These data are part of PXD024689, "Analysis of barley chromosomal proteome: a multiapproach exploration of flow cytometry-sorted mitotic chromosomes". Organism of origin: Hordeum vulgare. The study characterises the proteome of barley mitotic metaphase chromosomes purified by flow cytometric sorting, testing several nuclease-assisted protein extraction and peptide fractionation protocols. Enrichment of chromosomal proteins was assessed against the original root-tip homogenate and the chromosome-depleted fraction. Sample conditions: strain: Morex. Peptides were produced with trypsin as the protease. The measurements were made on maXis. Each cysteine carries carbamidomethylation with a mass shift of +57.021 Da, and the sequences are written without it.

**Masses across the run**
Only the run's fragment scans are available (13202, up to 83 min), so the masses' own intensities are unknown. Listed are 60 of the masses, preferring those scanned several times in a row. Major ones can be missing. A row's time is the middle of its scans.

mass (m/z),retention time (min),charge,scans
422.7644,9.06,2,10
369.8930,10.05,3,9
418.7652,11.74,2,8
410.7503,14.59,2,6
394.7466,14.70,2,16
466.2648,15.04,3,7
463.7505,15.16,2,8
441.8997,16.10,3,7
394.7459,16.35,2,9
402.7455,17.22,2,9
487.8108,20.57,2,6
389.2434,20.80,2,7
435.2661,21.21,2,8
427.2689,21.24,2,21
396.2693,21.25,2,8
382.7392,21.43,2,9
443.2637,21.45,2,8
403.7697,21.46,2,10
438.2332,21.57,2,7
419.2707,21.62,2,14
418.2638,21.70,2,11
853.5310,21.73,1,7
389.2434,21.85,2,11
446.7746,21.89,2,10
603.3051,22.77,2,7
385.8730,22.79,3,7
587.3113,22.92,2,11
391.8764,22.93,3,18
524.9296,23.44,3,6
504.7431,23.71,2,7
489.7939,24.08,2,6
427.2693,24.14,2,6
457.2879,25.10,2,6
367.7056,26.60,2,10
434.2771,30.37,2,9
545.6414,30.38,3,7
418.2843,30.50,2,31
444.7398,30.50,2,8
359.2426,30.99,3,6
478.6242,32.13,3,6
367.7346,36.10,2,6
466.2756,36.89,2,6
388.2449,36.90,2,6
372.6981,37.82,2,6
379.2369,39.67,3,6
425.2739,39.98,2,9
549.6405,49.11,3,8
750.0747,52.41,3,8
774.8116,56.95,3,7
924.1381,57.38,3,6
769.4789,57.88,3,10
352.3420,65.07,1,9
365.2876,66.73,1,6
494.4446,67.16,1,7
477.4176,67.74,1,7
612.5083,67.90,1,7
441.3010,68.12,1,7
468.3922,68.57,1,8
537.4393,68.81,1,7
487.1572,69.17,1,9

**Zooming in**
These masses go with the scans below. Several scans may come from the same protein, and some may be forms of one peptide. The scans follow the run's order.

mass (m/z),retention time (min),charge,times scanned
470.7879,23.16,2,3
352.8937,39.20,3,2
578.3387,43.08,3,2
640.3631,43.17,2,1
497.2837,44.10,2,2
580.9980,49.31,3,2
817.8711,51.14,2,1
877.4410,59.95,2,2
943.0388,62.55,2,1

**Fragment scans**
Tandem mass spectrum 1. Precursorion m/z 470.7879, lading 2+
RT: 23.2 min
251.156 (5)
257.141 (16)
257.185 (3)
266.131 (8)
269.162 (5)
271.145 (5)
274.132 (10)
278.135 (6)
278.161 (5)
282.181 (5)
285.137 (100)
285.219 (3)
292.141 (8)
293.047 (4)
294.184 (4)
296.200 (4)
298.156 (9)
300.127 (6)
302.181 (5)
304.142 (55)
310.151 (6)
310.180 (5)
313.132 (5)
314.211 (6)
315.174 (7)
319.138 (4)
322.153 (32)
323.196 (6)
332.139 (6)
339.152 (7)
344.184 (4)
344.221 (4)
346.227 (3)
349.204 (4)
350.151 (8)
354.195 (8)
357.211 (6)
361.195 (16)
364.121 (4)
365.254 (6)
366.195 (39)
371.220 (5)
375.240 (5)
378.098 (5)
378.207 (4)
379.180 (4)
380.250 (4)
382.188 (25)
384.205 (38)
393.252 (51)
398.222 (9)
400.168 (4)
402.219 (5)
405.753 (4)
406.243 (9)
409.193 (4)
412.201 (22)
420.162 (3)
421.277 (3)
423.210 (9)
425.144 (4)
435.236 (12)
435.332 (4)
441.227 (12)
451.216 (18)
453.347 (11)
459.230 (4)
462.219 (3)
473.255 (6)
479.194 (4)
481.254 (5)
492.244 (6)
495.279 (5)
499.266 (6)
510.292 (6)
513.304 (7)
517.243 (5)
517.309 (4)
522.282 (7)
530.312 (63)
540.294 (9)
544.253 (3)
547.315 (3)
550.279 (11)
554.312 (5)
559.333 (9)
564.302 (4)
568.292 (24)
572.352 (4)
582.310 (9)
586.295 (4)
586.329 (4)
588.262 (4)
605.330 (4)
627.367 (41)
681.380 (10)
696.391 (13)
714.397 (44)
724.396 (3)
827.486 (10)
Fragment ions: 393.252 y3 +FVK, 530.312 y4 +H, 627.367 y5 +P, 714.397 y6 +S, 827.486 y7 +L, 314.211 b3 +LLS, 375.240 y3-H2O, 696.391 y6-H2O, 296.200 b3-H2O, 304.142 internal SPH-H2O, 322.153 internal SPH, 382.188 internal PHF, 384.205 internal HFV, 435.236 internal LSPH
Candidate: LLSPHFVK - confident
Protein: Predicted protein (F2CXT6)

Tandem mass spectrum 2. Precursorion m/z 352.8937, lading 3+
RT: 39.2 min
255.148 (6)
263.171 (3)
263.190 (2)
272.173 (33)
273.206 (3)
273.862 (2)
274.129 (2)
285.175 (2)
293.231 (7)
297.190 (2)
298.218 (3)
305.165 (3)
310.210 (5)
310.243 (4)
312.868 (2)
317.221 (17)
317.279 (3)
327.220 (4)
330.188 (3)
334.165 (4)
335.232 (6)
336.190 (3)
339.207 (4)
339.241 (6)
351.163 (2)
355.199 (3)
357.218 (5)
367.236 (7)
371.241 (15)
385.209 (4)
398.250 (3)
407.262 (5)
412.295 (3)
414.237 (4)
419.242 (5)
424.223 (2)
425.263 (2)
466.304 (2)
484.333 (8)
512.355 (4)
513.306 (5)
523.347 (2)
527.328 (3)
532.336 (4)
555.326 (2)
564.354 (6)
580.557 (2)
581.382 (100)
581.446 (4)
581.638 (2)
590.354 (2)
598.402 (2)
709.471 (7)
Fragment ions: 272.173 y2 +PR, 371.241 y3 +V, 484.333 y4 +L, 581.382 y5 +P, 709.471 y6 +K, 255.148 y2-NH3, 564.354 y5-NH3, 555.326 b5-H2O, 339.241 internal LKP
Candidate: FSLKPLVPR - confident
Protein: Phosphoglycerate kinase (LOC123406238, A0A8I6Y0T5)

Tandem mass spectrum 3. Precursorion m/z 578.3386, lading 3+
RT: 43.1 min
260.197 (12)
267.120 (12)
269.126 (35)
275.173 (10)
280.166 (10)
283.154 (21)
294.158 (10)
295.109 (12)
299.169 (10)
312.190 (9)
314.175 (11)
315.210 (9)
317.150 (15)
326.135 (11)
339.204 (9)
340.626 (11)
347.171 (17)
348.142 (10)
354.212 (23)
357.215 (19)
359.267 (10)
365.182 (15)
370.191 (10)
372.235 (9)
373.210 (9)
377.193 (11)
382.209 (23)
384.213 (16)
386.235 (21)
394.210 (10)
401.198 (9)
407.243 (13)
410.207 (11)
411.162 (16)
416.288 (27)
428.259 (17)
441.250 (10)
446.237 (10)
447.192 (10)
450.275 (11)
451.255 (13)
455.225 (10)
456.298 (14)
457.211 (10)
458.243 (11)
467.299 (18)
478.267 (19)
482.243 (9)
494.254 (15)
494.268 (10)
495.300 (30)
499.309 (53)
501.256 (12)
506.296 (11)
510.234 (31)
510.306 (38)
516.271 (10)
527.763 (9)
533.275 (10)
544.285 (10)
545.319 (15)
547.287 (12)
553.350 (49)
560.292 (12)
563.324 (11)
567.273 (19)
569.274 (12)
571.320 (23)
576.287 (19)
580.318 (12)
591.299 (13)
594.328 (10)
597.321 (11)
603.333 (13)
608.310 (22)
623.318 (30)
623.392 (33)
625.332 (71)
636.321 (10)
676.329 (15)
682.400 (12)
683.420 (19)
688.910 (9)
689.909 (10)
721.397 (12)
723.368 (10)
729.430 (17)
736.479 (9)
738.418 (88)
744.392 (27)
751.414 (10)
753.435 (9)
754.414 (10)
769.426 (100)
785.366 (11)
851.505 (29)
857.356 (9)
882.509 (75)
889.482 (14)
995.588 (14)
Fragment ions: 260.197 y2 +LK, 359.267 y3 +V, 416.288 y4 +G, 553.350 y5 +H, 682.400 y6 +E, 769.426 y7 +S, 882.509 y8 +I, 995.588 y9 +L, 688.910 y13^2+, 357.215 b3 +DLK, 625.332 b6 +PGN, 738.418 b7 +L, 851.505 b8 +L, 751.414 y7-H2O, 339.204 b3-H2O, 494.268 b5-NH3, 608.310 b6-NH3, 721.397 b7-NH3, 269.126 internal PGN, 294.158 internal HGV, 382.209 internal PGNL, 407.243 internal HGVL, 411.162 internal SEHG
Candidate: DLKPGNLLISEHGVLK - confident
Protein: Cyclin-dependent kinase F-1 (LOC123408216, A0A8I6YII3)

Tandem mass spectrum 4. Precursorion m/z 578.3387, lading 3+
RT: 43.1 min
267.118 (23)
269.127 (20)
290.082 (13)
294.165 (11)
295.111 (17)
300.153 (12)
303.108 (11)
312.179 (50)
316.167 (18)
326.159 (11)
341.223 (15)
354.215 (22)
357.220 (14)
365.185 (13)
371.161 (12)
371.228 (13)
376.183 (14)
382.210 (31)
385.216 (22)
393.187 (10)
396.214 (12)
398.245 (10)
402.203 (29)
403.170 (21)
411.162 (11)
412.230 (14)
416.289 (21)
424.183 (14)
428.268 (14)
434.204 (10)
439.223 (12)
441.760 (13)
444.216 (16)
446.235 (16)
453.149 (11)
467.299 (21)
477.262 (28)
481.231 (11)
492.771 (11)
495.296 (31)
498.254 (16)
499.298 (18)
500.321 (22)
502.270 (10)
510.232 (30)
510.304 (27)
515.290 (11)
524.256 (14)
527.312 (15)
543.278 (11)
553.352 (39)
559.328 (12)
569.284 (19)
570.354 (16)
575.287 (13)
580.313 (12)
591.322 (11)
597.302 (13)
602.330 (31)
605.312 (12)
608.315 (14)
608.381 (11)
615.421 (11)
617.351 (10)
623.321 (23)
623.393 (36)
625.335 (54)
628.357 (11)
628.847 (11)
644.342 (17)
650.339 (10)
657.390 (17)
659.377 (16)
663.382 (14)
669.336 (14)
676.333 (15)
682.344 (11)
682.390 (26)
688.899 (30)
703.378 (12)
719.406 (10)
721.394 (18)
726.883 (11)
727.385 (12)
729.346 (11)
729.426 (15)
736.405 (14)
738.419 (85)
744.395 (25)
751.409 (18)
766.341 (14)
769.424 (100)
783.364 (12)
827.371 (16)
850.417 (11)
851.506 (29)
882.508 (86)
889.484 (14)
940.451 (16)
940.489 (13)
The same precursor as scan 3 and at about the same time. The peaks in common include that scan's b7, b8, y4, y5, y6, y7, y8 and y13^2+.
Fragment ions: 416.289 y4, 553.352 y5 +H, 682.390 y6 +E, 769.424 y7 +S, 385.216 y7^2+, 882.508 y8 +I, 441.760 y8^2+, 688.899 y13^2+, 357.220 b3 +DLK, 625.335 b6 +PGN, 738.419 b7 +L, 851.506 b8 +L, 659.377 b12^2+, 751.409 y7-H2O, 608.315 b6-NH3, 721.394 b7-NH3, 269.127 internal PGN, 341.223 internal NLL, 382.210 internal PGNL, 398.245 internal GNLL, 411.162 internal SEHG, 495.296 internal PGNLL, 608.381 internal PGNLLI
Candidate: DLKPGNLLISEHGVLK - confident
Protein: Cyclin-dependent kinase F-1 (LOC123408216, A0A8I6YII3)

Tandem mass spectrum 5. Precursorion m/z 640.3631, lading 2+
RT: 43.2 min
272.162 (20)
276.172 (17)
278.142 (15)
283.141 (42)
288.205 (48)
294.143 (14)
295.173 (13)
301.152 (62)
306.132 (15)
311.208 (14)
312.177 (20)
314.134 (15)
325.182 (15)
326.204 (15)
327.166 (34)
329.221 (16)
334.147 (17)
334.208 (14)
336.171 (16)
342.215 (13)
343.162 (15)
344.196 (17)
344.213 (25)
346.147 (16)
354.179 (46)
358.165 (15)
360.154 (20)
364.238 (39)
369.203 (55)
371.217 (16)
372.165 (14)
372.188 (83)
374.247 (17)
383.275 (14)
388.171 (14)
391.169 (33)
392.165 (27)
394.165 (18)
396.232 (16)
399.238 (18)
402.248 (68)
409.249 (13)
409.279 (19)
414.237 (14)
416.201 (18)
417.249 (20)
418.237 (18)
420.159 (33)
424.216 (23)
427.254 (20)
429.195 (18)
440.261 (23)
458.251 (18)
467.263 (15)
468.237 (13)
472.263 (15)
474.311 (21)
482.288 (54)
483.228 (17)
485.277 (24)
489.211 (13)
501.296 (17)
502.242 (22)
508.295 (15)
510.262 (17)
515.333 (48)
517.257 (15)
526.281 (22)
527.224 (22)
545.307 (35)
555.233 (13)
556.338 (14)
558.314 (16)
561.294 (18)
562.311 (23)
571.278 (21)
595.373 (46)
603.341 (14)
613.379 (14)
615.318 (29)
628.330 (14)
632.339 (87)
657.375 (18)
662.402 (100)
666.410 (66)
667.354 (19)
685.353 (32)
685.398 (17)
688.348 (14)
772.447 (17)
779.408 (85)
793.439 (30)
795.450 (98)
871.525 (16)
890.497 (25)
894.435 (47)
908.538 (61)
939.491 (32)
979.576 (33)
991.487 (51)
Fragment ions: 312.177 y2 +HR, 369.203 y3 +G, 482.288 y4 +I, 595.373 y5 +I, 666.410 y6 +A, 795.450 y7 +E, 908.538 y8 +I, 979.576 y9 +A, 301.152 b4, 372.188 b5 +A, 485.277 b6 +I, 685.353 b8 +EA, 283.141 b4-H2O, 354.179 b5-H2O, 467.263 b6-H2O, 667.354 b8-H2O, 344.196 a5
Candidate: ASAAAIEAIIGHR - confident
Protein: Pentacotripeptide-repeat region of PRORP domain-containing protein (LOC123448526, A0A8I6X6E8)

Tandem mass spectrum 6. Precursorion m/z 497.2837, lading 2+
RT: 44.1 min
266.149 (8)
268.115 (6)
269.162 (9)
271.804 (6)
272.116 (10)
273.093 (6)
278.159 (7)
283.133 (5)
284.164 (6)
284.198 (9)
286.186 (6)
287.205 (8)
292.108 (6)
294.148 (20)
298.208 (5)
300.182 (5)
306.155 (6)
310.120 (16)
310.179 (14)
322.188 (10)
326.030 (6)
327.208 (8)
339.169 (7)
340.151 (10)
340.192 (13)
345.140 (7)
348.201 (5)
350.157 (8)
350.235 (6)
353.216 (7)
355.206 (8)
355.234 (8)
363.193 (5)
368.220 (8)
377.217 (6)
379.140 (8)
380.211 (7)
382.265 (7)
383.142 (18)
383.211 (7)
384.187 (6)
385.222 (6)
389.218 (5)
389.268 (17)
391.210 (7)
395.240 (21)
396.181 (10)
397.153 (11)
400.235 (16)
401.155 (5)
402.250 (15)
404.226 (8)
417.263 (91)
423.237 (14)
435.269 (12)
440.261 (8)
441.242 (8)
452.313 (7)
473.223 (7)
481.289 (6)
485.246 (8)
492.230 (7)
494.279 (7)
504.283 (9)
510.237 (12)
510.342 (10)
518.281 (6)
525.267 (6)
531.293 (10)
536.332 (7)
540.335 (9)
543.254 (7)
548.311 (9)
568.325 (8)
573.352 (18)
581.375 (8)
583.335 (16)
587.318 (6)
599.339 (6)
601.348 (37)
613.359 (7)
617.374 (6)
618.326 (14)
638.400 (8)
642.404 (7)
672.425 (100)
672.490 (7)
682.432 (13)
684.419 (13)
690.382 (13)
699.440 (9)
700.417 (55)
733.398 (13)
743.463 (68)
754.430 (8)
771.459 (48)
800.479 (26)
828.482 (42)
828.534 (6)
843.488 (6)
Fragment ions: 294.148 y3 +AGF, 733.398 y7, 417.263 b3 +FLR, 601.348 b5 +PS, 700.417 b6 +V, 771.459 b7 +A, 828.482 b8 +G, 400.235 b3-NH3, 583.335 b5-H2O, 754.430 b7-NH3, 377.217 b7-H2O^2+, 389.268 a3, 573.352 a5, 672.425 a6, 743.463 a7, 800.479 a8, 266.149 internal PSV-H2O, 284.164 internal PSV, 440.261 internal RPSV
Candidate: FLRPSVAGF - confident
Protein: Phosphoglycerate kinase (LOC123406238, A0A8I6Y0T5)

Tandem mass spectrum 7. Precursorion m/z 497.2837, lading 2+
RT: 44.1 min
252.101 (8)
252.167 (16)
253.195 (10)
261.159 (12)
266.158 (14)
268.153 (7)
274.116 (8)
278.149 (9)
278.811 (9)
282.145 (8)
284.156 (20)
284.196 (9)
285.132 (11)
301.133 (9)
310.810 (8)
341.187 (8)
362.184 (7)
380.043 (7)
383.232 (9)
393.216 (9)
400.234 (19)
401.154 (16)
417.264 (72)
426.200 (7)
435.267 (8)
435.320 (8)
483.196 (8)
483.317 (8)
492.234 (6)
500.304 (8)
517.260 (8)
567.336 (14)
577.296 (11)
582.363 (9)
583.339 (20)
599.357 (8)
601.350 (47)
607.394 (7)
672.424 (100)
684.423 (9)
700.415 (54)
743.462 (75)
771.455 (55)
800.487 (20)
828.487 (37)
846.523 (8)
Same precursor as scan 6 and at about the same time. Shared peaks include scan 6's b3, b5, b6, b7 and b8.
Fragment ions: 393.216 y4, 577.296 y6 +PS, 261.159 b2 +FL, 417.264 b3 +R, 601.350 b5 +PS, 700.415 b6 +V, 771.455 b7 +A, 828.487 b8 +G, 400.234 b3-NH3, 583.339 b5-H2O, 672.424 a6, 743.462 a7, 800.487 a8
Candidate: FLRPSVAGF - confident
Protein: Phosphoglycerate kinase (LOC123406238, A0A8I6Y0T5)

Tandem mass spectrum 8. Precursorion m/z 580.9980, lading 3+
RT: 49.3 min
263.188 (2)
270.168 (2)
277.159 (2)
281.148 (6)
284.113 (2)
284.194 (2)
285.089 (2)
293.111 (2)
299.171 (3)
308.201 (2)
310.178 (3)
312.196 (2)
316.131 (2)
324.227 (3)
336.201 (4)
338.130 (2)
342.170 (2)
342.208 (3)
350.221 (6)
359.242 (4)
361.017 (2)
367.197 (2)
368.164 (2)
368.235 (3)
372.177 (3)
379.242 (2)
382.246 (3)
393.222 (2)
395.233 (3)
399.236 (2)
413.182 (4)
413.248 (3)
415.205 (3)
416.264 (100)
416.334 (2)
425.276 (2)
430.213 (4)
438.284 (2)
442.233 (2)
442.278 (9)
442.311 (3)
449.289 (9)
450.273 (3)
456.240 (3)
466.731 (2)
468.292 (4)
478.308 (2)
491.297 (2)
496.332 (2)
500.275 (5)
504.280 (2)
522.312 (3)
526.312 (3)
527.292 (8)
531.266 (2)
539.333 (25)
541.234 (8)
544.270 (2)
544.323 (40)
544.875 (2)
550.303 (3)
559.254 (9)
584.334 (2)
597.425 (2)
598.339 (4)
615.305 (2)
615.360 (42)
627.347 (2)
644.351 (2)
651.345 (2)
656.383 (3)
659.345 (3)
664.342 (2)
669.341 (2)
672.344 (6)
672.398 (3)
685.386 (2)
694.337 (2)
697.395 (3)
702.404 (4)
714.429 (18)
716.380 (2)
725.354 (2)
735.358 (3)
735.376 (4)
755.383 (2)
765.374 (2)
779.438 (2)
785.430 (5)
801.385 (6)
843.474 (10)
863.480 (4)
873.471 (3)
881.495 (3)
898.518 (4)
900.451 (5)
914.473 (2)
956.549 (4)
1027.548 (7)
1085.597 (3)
Fragment ions: 359.242 y3 +LAR, 416.264 y4 +G, 544.323 y5 +Q, 615.360 y6 +A, 714.429 y7 +V, 843.474 y8 +E, 956.549 y9 +I, 1085.597 y10 +E, 656.383 b5, 785.430 b6 +E, 898.518 b7 +I, 1027.548 b8 +E, 342.208 y3-NH3, 399.236 y4-NH3, 527.292 y5-NH3, 598.339 y6-NH3, 697.395 y7-NH3, 299.171 internal VAQ, 372.177 internal EIE, 430.213 internal WDK, 500.275 internal KEIE, 559.254 internal WDKE
Candidate: IIWDKEIEVAQGLAR - confident
Protein: indole-3-glycerol-phosphate synthase (LOC123407514, F2DSH0)

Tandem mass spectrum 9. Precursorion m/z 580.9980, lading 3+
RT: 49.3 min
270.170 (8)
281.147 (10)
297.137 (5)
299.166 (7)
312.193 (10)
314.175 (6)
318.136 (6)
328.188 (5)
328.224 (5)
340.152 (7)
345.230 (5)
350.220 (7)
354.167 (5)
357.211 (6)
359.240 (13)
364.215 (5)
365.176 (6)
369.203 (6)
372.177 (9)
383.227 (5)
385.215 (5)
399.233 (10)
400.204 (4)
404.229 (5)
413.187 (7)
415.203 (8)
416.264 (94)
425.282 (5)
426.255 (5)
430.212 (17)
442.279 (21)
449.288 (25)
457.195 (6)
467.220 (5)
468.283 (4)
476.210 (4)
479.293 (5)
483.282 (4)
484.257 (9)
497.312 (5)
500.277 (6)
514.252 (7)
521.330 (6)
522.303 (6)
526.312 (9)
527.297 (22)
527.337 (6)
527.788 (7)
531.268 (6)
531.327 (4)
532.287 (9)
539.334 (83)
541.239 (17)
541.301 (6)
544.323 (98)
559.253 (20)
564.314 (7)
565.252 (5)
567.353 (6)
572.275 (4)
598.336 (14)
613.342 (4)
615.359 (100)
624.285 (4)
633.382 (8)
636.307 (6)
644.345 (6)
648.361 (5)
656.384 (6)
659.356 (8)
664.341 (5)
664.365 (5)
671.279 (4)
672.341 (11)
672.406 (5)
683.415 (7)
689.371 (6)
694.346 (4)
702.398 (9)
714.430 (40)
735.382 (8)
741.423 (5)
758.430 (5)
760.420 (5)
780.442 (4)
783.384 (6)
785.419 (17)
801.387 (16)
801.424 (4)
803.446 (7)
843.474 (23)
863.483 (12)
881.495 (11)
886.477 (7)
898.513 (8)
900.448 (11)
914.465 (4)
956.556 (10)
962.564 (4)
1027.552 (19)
The same precursor as scan 8 and at about the same time. Shared peaks include that scan's b8, y3, y4, y5, y6, y7, y8 and y9.
Fragment ions: 359.240 y3 +LAR, 416.264 y4 +G, 544.323 y5 +Q, 615.359 y6 +A, 714.430 y7 +V, 843.474 y8 +E, 956.556 y9 +I, 656.384 b5, 785.419 b6 +E, 898.513 b7 +I, 1027.552 b8 +E, 399.233 y4-NH3, 527.297 y5-NH3, 598.336 y6-NH3, 881.495 b7-NH3, 354.167 internal EIE-H2O, 372.177 internal EIE, 415.203 internal IWD, 430.212 internal WDK, 500.277 internal KEIE, 559.253 internal WDKE
Candidate: IIWDKEIEVAQGLAR - confident
Protein: indole-3-glycerol-phosphate synthase (LOC123407514, F2DSH0)

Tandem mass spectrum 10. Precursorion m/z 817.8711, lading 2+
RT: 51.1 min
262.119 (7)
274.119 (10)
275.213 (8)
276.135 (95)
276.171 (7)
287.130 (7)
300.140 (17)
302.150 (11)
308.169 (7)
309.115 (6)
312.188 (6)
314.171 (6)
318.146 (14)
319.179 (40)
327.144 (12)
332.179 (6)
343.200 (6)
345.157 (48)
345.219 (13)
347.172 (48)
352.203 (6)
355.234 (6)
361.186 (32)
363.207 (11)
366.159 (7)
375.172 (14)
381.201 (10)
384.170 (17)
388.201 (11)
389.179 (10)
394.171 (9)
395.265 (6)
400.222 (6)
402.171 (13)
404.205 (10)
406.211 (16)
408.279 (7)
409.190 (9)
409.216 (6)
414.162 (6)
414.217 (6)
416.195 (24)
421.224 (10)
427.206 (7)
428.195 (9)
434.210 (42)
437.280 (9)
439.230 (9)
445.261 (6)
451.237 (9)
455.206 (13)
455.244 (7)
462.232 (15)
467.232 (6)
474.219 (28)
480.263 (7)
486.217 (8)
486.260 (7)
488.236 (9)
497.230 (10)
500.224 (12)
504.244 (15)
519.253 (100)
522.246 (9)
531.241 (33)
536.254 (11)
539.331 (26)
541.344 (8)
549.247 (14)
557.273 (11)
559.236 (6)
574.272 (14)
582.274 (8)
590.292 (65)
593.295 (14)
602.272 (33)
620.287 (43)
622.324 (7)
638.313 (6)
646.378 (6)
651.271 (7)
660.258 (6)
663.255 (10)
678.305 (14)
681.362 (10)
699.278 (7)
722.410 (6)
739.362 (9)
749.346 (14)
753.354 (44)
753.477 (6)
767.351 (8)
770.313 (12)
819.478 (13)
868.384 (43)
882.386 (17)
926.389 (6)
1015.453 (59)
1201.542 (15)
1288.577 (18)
Fragment ions: 361.186 y3 +DAR, 462.232 y4 +T, 519.253 y5 +G, 590.292 y6 +A, 753.354 y7 +Y, 868.384 y8 +D, 1015.453 y9 +F, 1201.542 y10 +W, 1288.577 y11 +S, 276.135 b3 +AFG, 347.172 b4 +A, 434.210 b5 +S, 620.287 b6 +W, 767.351 b7 +F, 882.386 b8 +D, 416.195 b5-H2O, 602.272 b6-H2O, 749.346 b7-H2O, 319.179 a4, 406.211 a5, 739.362 a7, 274.119 internal SW, 327.144 internal ASW-H2O, 345.157 internal ASW
Candidate: AFGASWFDYAGTDAR - confident
Protein: Uncharacterized protein (LOC123438203, A0A8I6WNS5)

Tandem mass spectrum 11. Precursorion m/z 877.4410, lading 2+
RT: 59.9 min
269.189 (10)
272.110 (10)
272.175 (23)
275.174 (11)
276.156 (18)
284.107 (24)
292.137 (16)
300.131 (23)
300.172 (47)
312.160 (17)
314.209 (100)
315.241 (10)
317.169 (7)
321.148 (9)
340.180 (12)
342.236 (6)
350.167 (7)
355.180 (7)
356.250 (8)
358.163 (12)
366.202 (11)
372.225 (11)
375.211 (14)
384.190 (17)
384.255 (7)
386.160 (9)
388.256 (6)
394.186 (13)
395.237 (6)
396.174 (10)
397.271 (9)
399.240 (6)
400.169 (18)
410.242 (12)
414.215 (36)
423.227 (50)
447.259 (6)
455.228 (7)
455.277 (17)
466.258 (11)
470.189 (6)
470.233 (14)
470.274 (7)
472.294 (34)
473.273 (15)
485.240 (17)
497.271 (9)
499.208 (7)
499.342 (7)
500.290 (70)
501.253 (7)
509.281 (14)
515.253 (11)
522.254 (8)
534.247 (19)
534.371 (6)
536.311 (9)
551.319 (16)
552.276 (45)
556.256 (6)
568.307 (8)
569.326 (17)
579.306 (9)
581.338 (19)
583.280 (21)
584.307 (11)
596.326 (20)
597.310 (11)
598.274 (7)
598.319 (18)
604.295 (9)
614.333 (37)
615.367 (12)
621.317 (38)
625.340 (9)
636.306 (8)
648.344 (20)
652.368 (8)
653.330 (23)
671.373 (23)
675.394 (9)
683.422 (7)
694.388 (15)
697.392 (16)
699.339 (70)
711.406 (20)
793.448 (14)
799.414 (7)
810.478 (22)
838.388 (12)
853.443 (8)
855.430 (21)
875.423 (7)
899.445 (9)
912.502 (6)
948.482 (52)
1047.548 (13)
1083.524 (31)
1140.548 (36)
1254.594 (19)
Fragment ions: 276.156 y2 +EK, 423.227 y3 +F, 699.339 y5 +FE, 855.430 y7 +GV, 1083.524 y9 +PM, 1140.548 y10 +G, 1254.594 y11 +N, 314.209 b3 +TVI, 500.290 b4 +W, 614.333 b5 +N, 899.445 b8 +GPM, 596.326 b5-H2O, 597.310 b5-NH3, 472.294 a4, 399.240 internal VIW, 400.169 internal NGPM, 414.215 internal IWN
Candidate: TVIWNGPMGVFEFEK - confident
Protein: Phosphoglycerate kinase (LOC123406238, A0A8I6Y0T5)

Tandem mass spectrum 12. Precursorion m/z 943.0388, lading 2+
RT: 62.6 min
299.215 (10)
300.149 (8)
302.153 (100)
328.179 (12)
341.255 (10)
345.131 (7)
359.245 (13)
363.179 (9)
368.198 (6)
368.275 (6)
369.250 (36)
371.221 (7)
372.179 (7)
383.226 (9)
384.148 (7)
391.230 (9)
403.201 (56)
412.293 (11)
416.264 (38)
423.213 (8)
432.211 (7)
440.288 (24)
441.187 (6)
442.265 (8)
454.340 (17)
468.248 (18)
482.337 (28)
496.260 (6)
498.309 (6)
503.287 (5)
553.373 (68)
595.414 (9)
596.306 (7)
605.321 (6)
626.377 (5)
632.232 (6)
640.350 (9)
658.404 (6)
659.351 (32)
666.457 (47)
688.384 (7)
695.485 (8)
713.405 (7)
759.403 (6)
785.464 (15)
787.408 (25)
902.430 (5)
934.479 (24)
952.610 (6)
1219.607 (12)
Fragment ions: 359.245 y3 +LAR, 416.264 y4 +G, 659.351 y6 +NE, 787.408 y7 +Q, 934.479 y8 +F, 1219.607 y11 +GDL, 369.250 b4, 482.337 b5 +L, 553.373 b6 +A, 666.457 b7 +L, 341.255 a4, 454.340 a5
Candidate: LLAALALGDLFQNEGLAR - confident
Protein: C2 domain-containing protein (LOC123407245, A0A8I6Z8F6)

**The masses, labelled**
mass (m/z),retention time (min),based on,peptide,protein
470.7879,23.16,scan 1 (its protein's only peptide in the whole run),LLSPHFVK,Predicted protein (F2CXT6) (rests on one peptide)
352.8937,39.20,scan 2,FSLKPLVPR,Phosphoglycerate kinase (A0A8I6Y0T5)
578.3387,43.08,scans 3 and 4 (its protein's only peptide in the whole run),DLKPGNLLISEHGVLK,Cyclin-dependent kinase F-1 (A0A8I6YII3) (rests on one peptide)
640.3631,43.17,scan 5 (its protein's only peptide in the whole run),ASAAAIEAIIGHR,Pentacotripeptide-repeat region of PRORP domain-containing protein (A0A8I6X6E8) (rests on one peptide)
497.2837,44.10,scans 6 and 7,FLRPSVAGF,Phosphoglycerate kinase (A0A8I6Y0T5)
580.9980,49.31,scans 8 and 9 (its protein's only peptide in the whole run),IIWDKEIEVAQGLAR,indole-3-glycerol-phosphate synthase (F2DSH0) (rests on one peptide)
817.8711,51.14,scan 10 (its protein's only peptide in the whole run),AFGASWFDYAGTDAR,Uncharacterized protein (A0A8I6WNS5) (rests on one peptide)
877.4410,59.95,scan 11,TVIWNGPMGVFEFEK,Phosphoglycerate kinase (A0A8I6Y0T5)
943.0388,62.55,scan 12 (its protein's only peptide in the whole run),LLAALALGDLFQNEGLAR,C2 domain-containing protein (A0A8I6Z8F6) (rests on one peptide)

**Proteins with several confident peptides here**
- Scans 2, 6, 7 and 11: 3 peptides of Phosphoglycerate kinase (LOC123406238, A0A8I6Y0T5). These scans cover residues 75-83, 166-174 and 317-331 of its 401 residues.